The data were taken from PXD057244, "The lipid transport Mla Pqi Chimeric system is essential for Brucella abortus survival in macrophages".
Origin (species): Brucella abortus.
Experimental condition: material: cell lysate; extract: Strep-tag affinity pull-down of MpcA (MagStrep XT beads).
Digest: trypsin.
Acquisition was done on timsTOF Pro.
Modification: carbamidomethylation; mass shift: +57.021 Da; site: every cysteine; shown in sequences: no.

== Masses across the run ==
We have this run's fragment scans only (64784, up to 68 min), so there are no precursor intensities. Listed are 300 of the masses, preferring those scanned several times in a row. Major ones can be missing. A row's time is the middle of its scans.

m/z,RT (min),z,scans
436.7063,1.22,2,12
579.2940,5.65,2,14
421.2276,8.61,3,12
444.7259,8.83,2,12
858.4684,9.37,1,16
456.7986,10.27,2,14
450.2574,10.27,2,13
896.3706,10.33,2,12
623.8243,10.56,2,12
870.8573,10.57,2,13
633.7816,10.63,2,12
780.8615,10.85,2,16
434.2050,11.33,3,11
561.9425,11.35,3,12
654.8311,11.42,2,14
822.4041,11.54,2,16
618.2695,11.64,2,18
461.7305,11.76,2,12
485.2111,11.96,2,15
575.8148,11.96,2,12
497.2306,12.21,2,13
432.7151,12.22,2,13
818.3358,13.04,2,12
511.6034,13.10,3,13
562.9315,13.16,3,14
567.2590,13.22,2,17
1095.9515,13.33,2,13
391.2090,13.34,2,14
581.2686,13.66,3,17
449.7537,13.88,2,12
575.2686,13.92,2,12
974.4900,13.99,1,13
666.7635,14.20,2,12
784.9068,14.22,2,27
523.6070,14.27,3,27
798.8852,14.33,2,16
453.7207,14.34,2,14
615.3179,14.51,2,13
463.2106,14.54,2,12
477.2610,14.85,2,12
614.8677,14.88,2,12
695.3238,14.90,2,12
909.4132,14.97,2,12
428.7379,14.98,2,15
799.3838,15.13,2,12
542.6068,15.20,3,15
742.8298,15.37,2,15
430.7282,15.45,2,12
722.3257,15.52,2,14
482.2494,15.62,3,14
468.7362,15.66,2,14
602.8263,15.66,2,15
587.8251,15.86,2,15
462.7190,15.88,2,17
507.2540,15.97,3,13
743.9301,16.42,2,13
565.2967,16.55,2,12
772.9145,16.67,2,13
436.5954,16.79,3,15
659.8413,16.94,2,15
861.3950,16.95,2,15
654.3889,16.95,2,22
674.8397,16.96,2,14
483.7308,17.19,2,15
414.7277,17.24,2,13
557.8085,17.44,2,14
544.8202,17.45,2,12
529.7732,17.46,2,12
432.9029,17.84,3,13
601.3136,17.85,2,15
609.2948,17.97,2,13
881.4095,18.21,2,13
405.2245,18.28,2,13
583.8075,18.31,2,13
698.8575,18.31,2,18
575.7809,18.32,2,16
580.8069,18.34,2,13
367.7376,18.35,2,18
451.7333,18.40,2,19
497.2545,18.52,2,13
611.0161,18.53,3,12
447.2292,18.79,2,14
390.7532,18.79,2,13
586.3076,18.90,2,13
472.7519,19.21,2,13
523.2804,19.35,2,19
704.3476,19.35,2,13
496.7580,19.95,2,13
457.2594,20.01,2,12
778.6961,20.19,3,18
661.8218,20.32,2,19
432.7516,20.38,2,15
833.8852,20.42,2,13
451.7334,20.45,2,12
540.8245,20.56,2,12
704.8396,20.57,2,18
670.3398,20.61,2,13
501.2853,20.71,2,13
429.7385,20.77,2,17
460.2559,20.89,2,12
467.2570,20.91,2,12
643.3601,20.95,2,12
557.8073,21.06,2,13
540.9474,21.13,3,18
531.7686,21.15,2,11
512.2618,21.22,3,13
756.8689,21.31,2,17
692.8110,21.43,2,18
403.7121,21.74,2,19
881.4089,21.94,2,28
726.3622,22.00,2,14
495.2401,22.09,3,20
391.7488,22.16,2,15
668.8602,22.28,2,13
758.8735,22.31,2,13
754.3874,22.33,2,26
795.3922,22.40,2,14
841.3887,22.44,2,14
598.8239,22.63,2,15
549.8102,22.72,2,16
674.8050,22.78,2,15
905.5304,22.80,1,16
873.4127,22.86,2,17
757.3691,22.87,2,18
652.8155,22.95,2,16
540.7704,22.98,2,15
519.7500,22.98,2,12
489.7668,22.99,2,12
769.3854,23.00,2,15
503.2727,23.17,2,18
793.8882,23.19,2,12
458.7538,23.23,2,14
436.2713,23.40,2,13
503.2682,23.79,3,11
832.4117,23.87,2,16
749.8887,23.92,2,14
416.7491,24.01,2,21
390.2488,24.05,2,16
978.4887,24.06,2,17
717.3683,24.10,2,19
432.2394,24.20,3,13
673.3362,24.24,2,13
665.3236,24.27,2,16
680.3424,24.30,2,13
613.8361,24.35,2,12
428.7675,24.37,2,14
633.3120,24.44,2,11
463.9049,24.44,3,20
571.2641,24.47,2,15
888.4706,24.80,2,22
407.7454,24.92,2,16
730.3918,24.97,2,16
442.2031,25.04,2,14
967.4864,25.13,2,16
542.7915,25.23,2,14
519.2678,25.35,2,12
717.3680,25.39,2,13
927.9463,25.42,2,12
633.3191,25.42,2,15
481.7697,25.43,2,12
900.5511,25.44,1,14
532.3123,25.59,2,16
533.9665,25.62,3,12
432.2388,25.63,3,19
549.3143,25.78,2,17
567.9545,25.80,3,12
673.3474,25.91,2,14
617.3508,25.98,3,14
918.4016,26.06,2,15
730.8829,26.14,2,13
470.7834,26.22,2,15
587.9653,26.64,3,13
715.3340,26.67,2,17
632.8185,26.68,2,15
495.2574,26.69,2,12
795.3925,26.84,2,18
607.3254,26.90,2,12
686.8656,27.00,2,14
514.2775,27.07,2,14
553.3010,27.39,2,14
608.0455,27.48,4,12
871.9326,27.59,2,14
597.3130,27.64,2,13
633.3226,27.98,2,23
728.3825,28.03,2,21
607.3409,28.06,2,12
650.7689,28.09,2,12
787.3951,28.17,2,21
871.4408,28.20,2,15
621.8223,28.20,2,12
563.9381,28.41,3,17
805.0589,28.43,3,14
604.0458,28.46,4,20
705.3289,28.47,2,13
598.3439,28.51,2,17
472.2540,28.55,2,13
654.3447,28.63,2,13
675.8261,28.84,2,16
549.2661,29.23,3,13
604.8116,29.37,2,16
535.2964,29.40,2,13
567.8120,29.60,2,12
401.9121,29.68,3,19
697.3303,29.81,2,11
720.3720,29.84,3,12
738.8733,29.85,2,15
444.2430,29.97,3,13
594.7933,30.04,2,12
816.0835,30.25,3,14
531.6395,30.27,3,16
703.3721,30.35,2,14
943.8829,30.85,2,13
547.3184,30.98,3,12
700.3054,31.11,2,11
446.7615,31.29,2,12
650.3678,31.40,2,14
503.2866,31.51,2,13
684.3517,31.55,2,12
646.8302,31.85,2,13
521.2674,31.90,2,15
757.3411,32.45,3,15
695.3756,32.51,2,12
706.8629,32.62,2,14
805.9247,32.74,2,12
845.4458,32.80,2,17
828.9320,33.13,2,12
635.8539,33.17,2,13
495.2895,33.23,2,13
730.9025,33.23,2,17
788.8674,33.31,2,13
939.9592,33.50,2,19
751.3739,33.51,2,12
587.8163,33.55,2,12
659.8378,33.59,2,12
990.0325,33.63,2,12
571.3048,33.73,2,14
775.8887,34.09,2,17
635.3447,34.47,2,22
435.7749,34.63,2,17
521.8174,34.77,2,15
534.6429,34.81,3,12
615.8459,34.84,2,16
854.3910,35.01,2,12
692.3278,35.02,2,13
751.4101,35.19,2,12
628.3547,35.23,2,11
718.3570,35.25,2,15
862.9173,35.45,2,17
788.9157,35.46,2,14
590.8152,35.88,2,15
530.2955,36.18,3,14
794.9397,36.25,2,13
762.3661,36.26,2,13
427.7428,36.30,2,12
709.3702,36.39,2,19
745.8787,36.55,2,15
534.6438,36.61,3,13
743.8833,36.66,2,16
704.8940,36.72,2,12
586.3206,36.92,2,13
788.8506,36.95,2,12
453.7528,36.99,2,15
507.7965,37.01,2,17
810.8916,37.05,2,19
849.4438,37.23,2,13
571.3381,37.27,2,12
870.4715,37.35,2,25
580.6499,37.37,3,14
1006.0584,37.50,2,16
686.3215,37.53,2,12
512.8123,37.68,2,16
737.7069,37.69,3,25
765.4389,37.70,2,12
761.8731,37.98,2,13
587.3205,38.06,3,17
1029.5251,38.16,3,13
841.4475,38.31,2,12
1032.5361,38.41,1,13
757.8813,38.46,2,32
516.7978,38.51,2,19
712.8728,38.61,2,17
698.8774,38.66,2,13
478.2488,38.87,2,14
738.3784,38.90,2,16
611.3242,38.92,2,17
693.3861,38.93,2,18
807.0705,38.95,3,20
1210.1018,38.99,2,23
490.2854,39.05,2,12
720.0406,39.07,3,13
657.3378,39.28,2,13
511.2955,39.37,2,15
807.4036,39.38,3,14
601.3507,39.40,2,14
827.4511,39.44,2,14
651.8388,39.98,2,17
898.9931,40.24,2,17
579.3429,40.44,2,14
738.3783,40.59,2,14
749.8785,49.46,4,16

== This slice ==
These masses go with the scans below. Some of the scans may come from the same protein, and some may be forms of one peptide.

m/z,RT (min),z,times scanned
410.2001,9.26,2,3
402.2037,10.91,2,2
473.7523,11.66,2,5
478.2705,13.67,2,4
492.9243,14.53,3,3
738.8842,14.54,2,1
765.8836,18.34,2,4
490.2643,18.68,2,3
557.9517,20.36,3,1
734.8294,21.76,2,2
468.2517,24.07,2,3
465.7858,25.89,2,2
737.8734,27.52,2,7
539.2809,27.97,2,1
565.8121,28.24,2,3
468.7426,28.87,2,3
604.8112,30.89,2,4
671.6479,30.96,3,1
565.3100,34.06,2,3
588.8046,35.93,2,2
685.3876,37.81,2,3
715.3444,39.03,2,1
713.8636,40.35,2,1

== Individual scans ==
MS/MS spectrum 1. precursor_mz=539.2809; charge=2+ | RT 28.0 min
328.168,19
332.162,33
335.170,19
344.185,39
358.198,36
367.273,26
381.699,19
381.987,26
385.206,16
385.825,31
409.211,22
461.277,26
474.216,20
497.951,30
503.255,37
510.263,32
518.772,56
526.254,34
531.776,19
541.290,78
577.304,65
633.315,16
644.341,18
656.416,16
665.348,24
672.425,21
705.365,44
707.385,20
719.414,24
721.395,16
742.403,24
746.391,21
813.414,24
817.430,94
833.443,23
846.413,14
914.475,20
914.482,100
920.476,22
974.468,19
Ion assignments: 332.162 is b3; 409.211 is y7²⁺; 633.315 is y5; 746.391 is y6; 817.430 is y7; 914.482 is y8
Potential peptides:
#1 YPAILEDEK 95%
From: Methionine synthase (metH, Q57FI9)

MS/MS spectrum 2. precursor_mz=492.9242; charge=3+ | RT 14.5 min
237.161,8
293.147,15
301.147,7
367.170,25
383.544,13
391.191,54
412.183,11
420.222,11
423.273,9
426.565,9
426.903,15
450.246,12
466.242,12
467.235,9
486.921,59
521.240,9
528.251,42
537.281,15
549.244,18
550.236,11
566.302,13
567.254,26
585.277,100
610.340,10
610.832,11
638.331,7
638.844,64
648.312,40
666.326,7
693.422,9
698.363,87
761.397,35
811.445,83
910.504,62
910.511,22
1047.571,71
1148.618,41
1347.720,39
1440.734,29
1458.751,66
Ion assignments: 391.191 is y3; 412.183 is b5-H2O; 486.921 is precursor-H2O³⁺; 528.251 is y4; 549.244 is b6-H2O; 566.302 is y10-NH3²⁺; 567.254 is b6; 585.277 is y5; 610.340 is y11²⁺; 638.331 is a7; 638.844 is y12²⁺; 648.312 is b7-H2O; 666.326 is b7; 698.363 is y6; 761.397 is b8-H2O; 811.445 is y7; 910.511 is y8; 1047.571 is y9; 1148.618 is y10; 1347.720 is y13
Potential peptides:
#1 EAGATHVILGHSER 99%
From: Triosephosphate isomerase (tpiA, Q57D01)

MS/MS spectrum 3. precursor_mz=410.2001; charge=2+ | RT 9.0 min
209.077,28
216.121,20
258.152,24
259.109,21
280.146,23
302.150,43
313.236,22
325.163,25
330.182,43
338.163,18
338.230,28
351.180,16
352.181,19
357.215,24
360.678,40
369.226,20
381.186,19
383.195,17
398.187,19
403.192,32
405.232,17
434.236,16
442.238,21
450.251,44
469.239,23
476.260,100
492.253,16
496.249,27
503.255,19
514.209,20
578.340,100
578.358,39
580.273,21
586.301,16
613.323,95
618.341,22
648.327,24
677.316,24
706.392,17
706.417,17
Ion assignments: 351.180 is b4; 476.260 is y4-CH4SO; 613.323 is y5-CH4SO; 677.316 is y5
Potential peptides:
#1 AAHAFM(ox)R 90%
From: Triosephosphate isomerase (tpiA, Q57D01)

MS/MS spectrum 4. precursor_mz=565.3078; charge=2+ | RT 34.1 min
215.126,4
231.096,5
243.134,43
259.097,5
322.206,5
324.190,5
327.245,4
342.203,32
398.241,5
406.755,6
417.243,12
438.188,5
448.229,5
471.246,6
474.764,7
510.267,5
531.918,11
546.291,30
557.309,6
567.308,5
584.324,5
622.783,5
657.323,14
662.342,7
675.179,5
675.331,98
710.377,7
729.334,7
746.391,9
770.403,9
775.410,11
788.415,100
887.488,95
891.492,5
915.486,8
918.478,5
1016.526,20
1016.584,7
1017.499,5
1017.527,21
Ion assignments: 243.134 is b2; 324.190 is b3-H2O; 342.203 is b3; 546.291 is y4; 584.324 is b5; 657.323 is y5-H2O; 675.331 is y5; 770.403 is y6-H2O; 788.415 is y6; 887.488 is y7; 1016.526 is y8; 1017.527 is y8+i
Potential peptides:
#1 LEVIERNEK 90%
From: Acetyltransferase, GNAT family (BruAb1_0912, Q57DK7)

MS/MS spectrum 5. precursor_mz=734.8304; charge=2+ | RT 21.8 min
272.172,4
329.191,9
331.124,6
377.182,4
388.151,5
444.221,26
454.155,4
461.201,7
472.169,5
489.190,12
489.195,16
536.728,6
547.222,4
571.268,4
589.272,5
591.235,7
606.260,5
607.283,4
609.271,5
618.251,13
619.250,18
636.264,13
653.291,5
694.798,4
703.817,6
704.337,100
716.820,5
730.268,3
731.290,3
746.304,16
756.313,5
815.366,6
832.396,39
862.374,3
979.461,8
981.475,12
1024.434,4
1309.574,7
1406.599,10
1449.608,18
Ion assignments: nothing assigned
Potential peptides: no peptide assigned

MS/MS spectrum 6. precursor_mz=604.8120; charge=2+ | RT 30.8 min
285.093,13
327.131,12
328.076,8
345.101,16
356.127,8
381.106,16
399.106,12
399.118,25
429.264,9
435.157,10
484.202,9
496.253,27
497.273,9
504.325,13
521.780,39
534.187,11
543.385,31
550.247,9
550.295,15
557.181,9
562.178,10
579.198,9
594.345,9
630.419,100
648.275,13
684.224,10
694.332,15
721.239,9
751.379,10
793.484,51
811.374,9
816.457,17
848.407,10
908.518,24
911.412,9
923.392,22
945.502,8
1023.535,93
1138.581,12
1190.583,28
Ion assignments: 399.118 is b4-NH3; 543.385 is y5; 562.178 is b5-NH3; 579.198 is b5; 630.419 is y6; 793.484 is y7; 908.518 is y8; 1023.535 is y9
Potential peptides:
#1 ANDDYSAILVK 99%
From: Methionine synthase (metH, Q57FI9)

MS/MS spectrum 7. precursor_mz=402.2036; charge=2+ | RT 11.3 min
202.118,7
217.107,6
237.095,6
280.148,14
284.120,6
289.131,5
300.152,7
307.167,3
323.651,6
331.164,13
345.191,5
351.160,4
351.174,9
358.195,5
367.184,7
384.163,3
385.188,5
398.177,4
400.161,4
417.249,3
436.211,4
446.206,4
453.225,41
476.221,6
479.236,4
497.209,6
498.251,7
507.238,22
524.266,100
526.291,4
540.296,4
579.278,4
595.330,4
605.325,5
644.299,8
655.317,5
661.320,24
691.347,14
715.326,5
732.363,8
Ion assignments: 289.131 is y2-NH3; 331.164 is y5²⁺; 351.174 is b4; 453.225 is y3; 498.251 is b5; 507.238 is y4-NH3; 524.266 is y4; 644.299 is y5-NH3; 661.320 is y5; 715.326 is y6-NH3; 732.363 is y6
Potential peptides:
#1 AAHAFMR 99%
From: Triosephosphate isomerase (tpiA, Q57D01)

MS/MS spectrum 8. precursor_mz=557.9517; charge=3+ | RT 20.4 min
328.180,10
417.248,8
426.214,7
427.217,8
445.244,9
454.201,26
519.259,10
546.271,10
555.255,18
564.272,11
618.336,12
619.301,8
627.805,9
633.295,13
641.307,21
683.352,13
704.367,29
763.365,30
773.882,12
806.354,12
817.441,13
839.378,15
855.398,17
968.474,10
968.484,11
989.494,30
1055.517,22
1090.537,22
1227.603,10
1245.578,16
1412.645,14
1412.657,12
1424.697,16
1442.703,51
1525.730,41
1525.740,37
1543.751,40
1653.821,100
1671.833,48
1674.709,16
Ion assignments: 417.248 is a5; 427.217 is internal-ISPE; 445.244 is b5; 519.259 is b11-H2O²⁺; 641.307 is b13²⁺; 683.352 is b7; 704.367 is y6; 763.365 is b15²⁺; 817.441 is y7; 855.398 is b9; 968.484 is b10; 989.494 is y9; 1055.517 is b11; 1090.537 is y10; 1227.603 is y11; 1412.645 is b14; 1424.697 is y14-H2O; 1442.703 is y14; 1525.730 is b15; 1543.751 is y15; 1671.833 is precursor
Potential peptides:
#1 KTSGAHTGDISPEMLK 99%
From: Triosephosphate isomerase (tpiA, Q57D01)

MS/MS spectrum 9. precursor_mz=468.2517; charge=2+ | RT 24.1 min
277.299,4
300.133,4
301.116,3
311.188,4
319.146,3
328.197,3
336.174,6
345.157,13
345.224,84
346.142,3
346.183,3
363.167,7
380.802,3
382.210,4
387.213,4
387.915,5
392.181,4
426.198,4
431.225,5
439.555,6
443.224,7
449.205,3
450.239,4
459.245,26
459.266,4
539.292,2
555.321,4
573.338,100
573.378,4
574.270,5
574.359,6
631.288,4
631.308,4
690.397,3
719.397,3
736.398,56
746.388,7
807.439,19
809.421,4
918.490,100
Ion assignments: 328.197 is y3-NH3; 345.157 is b3-H2O; 345.224 is y3; 346.142 is b3-NH3; 363.167 is b3; 392.181 is internal-YID; 443.224 is y4-NH3; 449.205 is internal-YIDG; 459.245 is precursor-H2O²⁺; 555.321 is y5-H2O; 573.338 is y5; 736.398 is y6; 807.439 is y7
Potential peptides:
#1 QAYIDGLR 99%
From: Methionine synthase (metH, Q57FI9)

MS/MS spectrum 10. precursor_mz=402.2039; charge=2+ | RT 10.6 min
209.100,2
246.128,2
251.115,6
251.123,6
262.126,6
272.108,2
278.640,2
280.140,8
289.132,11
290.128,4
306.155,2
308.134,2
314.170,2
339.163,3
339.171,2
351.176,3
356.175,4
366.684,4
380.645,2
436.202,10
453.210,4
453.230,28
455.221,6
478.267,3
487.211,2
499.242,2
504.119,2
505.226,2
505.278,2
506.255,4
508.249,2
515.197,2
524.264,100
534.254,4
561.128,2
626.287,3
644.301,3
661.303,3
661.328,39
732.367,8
Same precursor as scan 7. Recurring here: that scan's b4, y3, y4, y5 and y6.
Ion assignments: 262.126 is b3-H2O; 280.140 is b3; 289.132 is y2-NH3; 306.155 is y2; 351.176 is b4; 366.684 is y6²⁺; 436.202 is y3-NH3; 453.230 is y3; 487.211 is internal-HAFM; 506.255 is y4-H2O; 524.264 is y4; 644.301 is y5-NH3; 661.328 is y5; 732.367 is y6
Potential peptides:
#1 AAHAFMR 99%
From: Triosephosphate isomerase (tpiA, Q57D01)

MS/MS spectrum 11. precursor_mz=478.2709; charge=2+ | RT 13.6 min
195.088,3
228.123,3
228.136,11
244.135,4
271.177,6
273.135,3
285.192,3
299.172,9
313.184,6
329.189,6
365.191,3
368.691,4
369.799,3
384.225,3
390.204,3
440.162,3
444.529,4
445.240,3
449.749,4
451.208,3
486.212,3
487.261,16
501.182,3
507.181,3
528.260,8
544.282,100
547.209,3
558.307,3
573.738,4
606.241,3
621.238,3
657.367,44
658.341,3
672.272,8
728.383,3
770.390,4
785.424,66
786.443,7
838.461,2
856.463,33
Ion assignments: 228.136 is b3; 271.177 is a4; 299.172 is b4; 313.184 is internal-AGAL; 329.189 is y6²⁺; 390.204 is y3; 487.261 is y4; 544.282 is y5; 657.367 is y6; 785.424 is y8; 838.461 is y9-H2O; 856.463 is y9
Potential peptides:
#1 VAGALGPTNR 99%
From: Methionine synthase (metH, Q57FI9)

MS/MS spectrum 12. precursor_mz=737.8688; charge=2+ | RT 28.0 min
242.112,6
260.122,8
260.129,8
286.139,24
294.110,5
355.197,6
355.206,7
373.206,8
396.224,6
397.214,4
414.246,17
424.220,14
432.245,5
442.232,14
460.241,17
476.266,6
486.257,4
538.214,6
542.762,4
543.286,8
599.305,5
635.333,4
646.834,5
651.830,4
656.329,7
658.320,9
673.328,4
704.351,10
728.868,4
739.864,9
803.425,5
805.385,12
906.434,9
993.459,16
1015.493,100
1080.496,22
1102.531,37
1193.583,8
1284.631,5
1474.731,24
Ion assignments: 242.112 is b3-H2O; 260.122 is b3; 355.197 is b4-H2O; 373.206 is b4; 432.245 is a5; 442.232 is b5-H2O; 460.241 is b5; 476.266 is y4; 542.762 is y10-H2O²⁺; 599.305 is y11-H2O²⁺; 651.830 is y12²⁺; 704.351 is y6; 728.868 is precursor-H2O²⁺; 803.425 is y7; 1015.493 is y9; 1102.531 is y10; 1284.631 is y12-H2O; 1474.731 is precursor
Potential peptides:
#1 TASLSPDVNNPGFR 99%
From: Methionine synthase (metH, Q57FI9)

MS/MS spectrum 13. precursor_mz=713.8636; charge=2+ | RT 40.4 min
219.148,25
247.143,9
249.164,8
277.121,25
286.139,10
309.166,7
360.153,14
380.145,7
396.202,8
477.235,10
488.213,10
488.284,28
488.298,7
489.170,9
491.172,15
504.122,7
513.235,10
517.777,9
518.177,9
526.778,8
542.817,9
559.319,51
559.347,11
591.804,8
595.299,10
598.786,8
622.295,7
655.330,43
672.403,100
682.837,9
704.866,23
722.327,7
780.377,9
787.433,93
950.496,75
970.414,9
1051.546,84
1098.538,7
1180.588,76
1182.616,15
Ion assignments: 219.148 is a2; 247.143 is b2; 277.121 is internal-FE; 380.145 is internal-TYD; 477.235 is b4; 488.284 is y4; 559.319 is y5; 655.330 is y11-H2O²⁺; 672.403 is y6; 704.866 is precursor-H2O²⁺; 787.433 is y7; 950.496 is y8; 1051.546 is y9; 1180.588 is y10
Potential peptides:
#1 VFETYDLAEIAR 99%
From: Methionine synthase (metH, Q57FI9)

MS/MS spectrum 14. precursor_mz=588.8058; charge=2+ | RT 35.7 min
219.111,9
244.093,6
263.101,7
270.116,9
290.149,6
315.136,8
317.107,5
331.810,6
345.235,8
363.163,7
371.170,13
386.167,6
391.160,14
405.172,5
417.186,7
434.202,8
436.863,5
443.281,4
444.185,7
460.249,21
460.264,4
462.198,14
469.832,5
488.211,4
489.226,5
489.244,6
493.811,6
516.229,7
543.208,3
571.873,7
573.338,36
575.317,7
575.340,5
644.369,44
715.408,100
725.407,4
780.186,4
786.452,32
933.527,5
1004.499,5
Ion assignments: 219.111 is internal-FA; 244.093 is b3; 263.101 is internal-DF; 290.149 is internal-FAA; 391.160 is b4; 434.202 is a5; 444.185 is b5-H2O; 460.249 is y4; 462.198 is b5; 573.338 is y5; 644.369 is y6; 715.408 is y7; 786.452 is y8; 933.527 is y9
Potential peptides:
#1 AGDFAAALDVAR 99%
From: Methionine synthase (metH, Q57FI9)

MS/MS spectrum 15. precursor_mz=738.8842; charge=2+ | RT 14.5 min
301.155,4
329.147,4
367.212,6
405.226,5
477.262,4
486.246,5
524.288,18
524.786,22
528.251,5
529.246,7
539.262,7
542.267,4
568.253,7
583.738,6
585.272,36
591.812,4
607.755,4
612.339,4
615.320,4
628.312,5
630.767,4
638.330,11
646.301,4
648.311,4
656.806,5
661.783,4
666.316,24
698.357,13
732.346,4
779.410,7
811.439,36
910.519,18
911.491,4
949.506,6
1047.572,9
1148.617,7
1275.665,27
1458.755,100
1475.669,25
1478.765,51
The same neutral mass as scan 2, at another charge and at about the same time. The peaks in common include that scan's b7, y4, y5, y6, y7, y8, y9 and y10.
Ion assignments: 329.147 is b4; 524.288 is y9²⁺; 524.786 is y9²⁺+i; 528.251 is y4; 568.253 is y5-NH3; 585.272 is y5; 638.330 is a7; 648.311 is b7-H2O; 666.316 is b7; 698.357 is y6; 779.410 is b8; 811.439 is y7; 910.519 is y8; 949.506 is b10; 1047.572 is y9; 1148.617 is y10
Potential peptides:
#1 EAGATHVILGHSER 99%
From: Triosephosphate isomerase (tpiA, Q57D01)

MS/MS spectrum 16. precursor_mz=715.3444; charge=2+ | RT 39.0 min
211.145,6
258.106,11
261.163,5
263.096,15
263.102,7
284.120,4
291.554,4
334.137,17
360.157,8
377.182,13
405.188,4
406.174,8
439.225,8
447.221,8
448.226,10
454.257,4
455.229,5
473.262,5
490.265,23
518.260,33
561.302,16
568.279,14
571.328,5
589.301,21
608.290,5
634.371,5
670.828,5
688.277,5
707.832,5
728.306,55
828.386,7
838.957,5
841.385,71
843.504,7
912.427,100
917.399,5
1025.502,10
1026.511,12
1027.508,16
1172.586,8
Ion assignments: 258.106 is b3; 263.102 is internal-DF; 334.137 is internal-ADF; 439.225 is y3; 447.221 is internal-ADFL; 490.265 is a5; 518.260 is b5; 561.302 is a6; 568.279 is y4; 589.301 is b6; 670.828 is y11-H2O²⁺; 728.306 is y5; 841.385 is y6; 912.427 is y7; 1025.502 is y8; 1026.511 is y8+i; 1172.586 is y9
Potential peptides:
#1 AADFLAICETYR 99%
From: Triosephosphate isomerase (tpiA, Q57D01)

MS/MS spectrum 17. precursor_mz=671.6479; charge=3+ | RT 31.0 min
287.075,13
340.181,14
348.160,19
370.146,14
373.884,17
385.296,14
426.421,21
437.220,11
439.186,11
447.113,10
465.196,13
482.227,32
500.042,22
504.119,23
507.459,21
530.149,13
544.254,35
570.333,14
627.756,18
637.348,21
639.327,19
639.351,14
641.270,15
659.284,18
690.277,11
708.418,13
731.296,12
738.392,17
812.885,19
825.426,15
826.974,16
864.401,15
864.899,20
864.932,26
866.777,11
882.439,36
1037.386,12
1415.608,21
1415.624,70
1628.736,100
Ion assignments: 482.227 is b5-NH3; 637.348 is y5; 738.392 is y6; 825.426 is y7; 864.401 is y16²⁺; 864.899 is y16²⁺+i; 882.439 is y8; 1415.608 is y13; 1628.736 is y15
Potential peptides:
#1 DGLVNVVGGCCGSTPDHIR 90%
From: Methionine synthase (metH, Q57FI9)

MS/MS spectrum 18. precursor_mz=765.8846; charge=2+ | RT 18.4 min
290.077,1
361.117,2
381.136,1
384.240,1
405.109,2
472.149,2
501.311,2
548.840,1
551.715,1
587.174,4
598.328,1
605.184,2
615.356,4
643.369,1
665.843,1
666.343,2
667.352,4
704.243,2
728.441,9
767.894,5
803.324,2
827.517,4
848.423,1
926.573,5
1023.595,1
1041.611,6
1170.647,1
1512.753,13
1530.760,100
Ion assignments: 361.117 is b3; 405.109 is internal-CED; 472.149 is b4-H2O; 501.311 is y4; 587.174 is b5-H2O; 598.328 is y5-NH3; 605.184 is b5; 615.356 is y5; 665.843 is y11²⁺; 666.343 is y11²⁺+i; 704.243 is b6; 728.441 is y6; 803.324 is b7; 827.517 is y7; 926.573 is y8; 1023.595 is y9-H2O; 1041.611 is y9; 1170.647 is y10; 1530.760 is precursor
Potential peptides:
#1 EACEDVVLNRPTK 99%
From: Methionine synthase (metH, Q57FI9)

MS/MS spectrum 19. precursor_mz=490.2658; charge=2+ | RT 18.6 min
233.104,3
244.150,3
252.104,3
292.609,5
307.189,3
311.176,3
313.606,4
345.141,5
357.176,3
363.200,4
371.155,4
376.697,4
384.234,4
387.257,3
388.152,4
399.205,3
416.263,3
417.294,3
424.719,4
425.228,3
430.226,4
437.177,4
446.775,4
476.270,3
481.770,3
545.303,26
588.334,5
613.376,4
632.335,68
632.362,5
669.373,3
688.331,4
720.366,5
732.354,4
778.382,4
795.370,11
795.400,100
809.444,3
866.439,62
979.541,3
Ion assignments: 345.141 is internal-SEQ; 416.263 is y3; 424.719 is y7-H2O²⁺; 545.303 is y4; 632.335 is y5; 778.382 is y6-NH3; 795.400 is y6; 866.439 is y7
Potential peptides:
#1 IAYSEQIR 99%
From: Methionine synthase (metH, Q57FI9)

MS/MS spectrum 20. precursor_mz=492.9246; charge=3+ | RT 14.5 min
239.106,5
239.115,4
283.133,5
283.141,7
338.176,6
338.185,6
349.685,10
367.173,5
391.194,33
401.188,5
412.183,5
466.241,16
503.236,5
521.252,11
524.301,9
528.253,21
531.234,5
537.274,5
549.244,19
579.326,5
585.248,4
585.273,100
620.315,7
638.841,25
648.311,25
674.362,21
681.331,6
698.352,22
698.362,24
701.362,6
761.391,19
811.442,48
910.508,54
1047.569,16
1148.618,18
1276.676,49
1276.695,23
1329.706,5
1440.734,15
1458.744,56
The same precursor as scan 2 and at about the same time. Recurring here: scan 2's y4, y5, y6, y7, y8, y9, y10 and y12²⁺.
Ion assignments: 239.115 is internal-TH; 349.685 is y6²⁺; 367.173 is internal-GATH; 391.194 is y3; 412.183 is b5-H2O; 528.253 is y4; 549.244 is b6-H2O; 585.273 is y5; 638.841 is y12²⁺; 648.311 is b7-H2O; 674.362 is y13²⁺; 681.331 is y6-NH3; 698.362 is y6; 761.391 is b8-H2O; 811.442 is y7; 910.508 is y8; 1047.569 is y9; 1148.618 is y10; 1276.676 is y12; 1329.706 is y13-H2O
Potential peptides:
#1 EAGATHVILGHSER 99%
From: Triosephosphate isomerase (tpiA, Q57D01)

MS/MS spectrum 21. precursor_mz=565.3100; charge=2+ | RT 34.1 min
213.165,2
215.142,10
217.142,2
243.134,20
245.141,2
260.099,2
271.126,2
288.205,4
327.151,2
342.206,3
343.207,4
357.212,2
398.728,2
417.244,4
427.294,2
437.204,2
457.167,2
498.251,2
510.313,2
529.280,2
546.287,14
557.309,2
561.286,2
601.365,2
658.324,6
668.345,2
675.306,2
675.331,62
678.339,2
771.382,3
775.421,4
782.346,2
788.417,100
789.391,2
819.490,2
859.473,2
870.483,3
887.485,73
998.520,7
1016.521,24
Same precursor as scan 4 and at about the same time. Recurring here: scan 4's b2, b3, y4, y5, y6, y7 and y8.
Ion assignments: 215.142 is a2; 243.134 is b2; 342.206 is b3; 529.280 is y4-NH3; 546.287 is y4; 658.324 is y5-NH3; 675.331 is y5; 771.382 is y6-NH3; 788.417 is y6; 870.483 is y7-NH3; 887.485 is y7; 998.520 is y8-H2O; 1016.521 is y8
Potential peptides:
#1 LEVIERNEK 90%
From: Acetyltransferase, GNAT family (BruAb1_0912, Q57DK7)

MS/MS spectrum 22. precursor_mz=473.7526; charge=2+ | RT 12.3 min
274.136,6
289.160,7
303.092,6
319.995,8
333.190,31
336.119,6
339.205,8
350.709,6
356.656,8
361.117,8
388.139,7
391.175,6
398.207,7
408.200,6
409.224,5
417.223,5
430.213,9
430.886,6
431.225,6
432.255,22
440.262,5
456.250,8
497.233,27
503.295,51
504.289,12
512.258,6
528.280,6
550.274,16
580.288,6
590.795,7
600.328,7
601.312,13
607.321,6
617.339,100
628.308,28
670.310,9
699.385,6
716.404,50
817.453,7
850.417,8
Ion assignments: 333.190 is y3; 409.224 is y8²⁺; 432.255 is y4; 497.233 is b5-H2O; 503.295 is y5; 617.339 is y6; 699.385 is y7-NH3; 716.404 is y7; 817.453 is y8
Potential peptides:
#1 ETVNAVTGR 99%
From: Acetyltransferase, GNAT family (BruAb1_0912, Q57DK7)

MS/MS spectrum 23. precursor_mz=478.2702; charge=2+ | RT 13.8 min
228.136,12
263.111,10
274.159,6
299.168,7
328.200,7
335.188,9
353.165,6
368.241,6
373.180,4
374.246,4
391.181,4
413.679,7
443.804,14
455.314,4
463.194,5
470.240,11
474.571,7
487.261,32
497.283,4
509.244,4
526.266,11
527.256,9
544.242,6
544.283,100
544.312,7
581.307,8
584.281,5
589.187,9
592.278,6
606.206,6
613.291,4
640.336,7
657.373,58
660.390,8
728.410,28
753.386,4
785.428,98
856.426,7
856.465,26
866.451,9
The same precursor as scan 11 and at about the same time. Shared peaks include scan 11's b3, b4, y4, y5, y6, y8 and y9.
Ion assignments: 228.136 is b3; 299.168 is b4; 373.180 is y3-NH3; 470.240 is y4-NH3; 487.261 is y4; 526.266 is y5-H2O; 527.256 is y5-NH3; 544.283 is y5; 640.336 is y6-NH3; 657.373 is y6; 728.410 is y7; 785.428 is y8; 856.465 is y9
Potential peptides:
#1 VAGALGPTNR 99%
From: Methionine synthase (metH, Q57FI9)

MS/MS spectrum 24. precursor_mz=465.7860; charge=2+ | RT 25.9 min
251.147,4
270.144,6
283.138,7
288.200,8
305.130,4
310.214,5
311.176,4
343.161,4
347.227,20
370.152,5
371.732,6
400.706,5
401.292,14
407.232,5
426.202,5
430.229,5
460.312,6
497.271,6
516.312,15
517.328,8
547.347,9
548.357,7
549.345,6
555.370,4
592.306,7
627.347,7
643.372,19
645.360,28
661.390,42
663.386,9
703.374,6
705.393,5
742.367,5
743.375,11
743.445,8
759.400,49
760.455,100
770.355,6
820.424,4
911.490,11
Ion assignments: 347.227 is y3; 371.732 is y7-H2O²⁺; 460.312 is y4; 547.347 is y5; 643.372 is y6-H2O; 661.390 is y6; 760.455 is y7
Potential peptides:
#1 AVVNSISLK 99%
From: Methionine synthase (metH, Q57FI9)

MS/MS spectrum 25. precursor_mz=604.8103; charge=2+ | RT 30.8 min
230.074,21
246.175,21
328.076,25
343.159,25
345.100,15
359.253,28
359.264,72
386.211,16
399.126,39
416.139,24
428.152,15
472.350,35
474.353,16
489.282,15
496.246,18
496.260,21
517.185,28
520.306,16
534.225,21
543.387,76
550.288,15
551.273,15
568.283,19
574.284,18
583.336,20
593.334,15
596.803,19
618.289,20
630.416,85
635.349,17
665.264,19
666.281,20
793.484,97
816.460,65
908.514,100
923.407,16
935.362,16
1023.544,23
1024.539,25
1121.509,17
The same precursor as scan 6 and at about the same time. Shared peaks include scan 6's y5, y6, y7, y8 and y9.
Ion assignments: 359.264 is y3; 416.139 is b4; 472.350 is y4; 543.387 is y5; 630.416 is y6; 793.484 is y7; 908.514 is y8; 1023.544 is y9; 1024.539 is y9+i
Potential peptides:
#1 ANDDYSAILVK 99%
From: Methionine synthase (metH, Q57FI9)

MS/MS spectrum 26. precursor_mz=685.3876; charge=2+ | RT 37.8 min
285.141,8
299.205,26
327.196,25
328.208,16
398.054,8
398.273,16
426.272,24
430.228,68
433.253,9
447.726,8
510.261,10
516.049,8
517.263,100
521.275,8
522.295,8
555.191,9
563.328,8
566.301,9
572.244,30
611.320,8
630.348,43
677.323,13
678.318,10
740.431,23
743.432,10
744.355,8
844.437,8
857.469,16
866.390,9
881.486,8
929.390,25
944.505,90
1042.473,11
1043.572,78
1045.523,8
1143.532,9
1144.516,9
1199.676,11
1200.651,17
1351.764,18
Ion assignments: 426.272 is b5; 430.228 is y4; 517.263 is y5; 522.295 is y10²⁺; 630.348 is y6; 740.431 is b8; 743.432 is y7; 857.469 is y8; 944.505 is y9; 1043.572 is y10; 1199.676 is y12
Potential peptides:
#1 AVGVVSNLLSPEGK 99%
From: Methionine synthase (metH, Q57FI9)

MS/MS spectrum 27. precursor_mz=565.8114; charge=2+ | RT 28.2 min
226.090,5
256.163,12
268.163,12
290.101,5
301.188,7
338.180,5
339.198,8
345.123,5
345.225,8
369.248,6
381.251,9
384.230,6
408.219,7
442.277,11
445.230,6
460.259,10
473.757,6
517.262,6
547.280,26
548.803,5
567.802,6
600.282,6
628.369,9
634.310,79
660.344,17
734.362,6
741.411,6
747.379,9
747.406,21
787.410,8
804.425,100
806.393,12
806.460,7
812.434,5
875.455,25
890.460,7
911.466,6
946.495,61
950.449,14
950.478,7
Ion assignments: 256.163 is b3; 290.101 is internal-SSD; 345.225 is y3; 384.230 is b5; 460.259 is y4; 473.757 is y10²⁺; 547.280 is y5; 634.310 is y6; 747.406 is y7; 804.425 is y8; 875.455 is y9; 946.495 is y10
Potential peptides:
#1 AIAAGLSSDLGR 99%
From: Triosephosphate isomerase (tpiA, Q57D01)

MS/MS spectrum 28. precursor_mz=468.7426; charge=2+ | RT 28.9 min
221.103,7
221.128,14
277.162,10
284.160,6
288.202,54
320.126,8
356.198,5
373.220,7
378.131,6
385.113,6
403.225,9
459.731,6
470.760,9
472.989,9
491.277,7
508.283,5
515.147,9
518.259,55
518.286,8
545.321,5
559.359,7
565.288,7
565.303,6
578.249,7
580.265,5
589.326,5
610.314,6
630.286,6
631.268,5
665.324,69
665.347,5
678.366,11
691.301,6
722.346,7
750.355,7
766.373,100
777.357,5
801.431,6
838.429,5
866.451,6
Ion assignments: 288.202 is y2; 378.131 is internal-FDD; 403.225 is y3; 459.731 is precursor-H2O²⁺; 518.259 is y4; 631.268 is b6-H2O; 665.324 is y5; 766.373 is y6
Potential peptides:
#1 AVTFDDLR 99%
From: Methionine synthase (metH, Q57FI9)

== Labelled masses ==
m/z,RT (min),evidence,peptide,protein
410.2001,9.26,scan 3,AAHAFM(ox)R,tpiA
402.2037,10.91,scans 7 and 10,AAHAFMR,tpiA
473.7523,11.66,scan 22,ETVNAVTGR,"Acetyltransferase, GNAT family (Q57DK7)"
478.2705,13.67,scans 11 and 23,VAGALGPTNR,metH
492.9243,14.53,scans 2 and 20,EAGATHVILGHSER,tpiA
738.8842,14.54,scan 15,EAGATHVILGHSER,tpiA
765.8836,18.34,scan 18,EACEDVVLNRPTK,metH
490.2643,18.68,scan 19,IAYSEQIR,metH
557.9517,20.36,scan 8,KTSGAHTGDISPEMLK,tpiA
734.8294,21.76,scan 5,not assigned,-
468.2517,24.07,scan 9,QAYIDGLR,metH
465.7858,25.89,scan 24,AVVNSISLK,metH
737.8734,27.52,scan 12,TASLSPDVNNPGFR,metH
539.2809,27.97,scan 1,YPAILEDEK,metH
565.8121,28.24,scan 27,AIAAGLSSDLGR,tpiA
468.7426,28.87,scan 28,AVTFDDLR,metH
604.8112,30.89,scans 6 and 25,ANDDYSAILVK,metH
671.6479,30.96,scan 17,DGLVNVVGGCCGSTPDHIR,metH
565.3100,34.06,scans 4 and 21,LEVIERNEK,"Acetyltransferase, GNAT family (Q57DK7)"
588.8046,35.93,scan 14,AGDFAAALDVAR,metH
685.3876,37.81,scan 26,AVGVVSNLLSPEGK,metH
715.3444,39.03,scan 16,AADFLAICETYR,tpiA
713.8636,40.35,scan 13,VFETYDLAEIAR,metH

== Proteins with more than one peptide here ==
- Scans 1, 6, 9, 11, 12, 13, 14, 17, 18, 19, 23, 24, 25, 26 and 28: 13 peptides of Methionine synthase (metH, Q57FI9). These scans cover residues 145-184, 317-335, 393-404, 468-476, 630-642, 888-909, 958-969, 986-994 and 1106-1116 of its 1261 residues.
- Scans 2, 3, 7, 8, 10, 15, 16, 20 and 27: 5 peptides of Triosephosphate isomerase (tpiA, Q57D01). These scans cover residues 27-38, 73-102, 187-193 and 241-252 of its 254 residues.
- Scans 4, 21 and 22: 2 peptides of Acetyltransferase, GNAT family (BruAb1_0912, Q57DK7). These scans cover residues 33-41 and 119-127 of its 167 residues.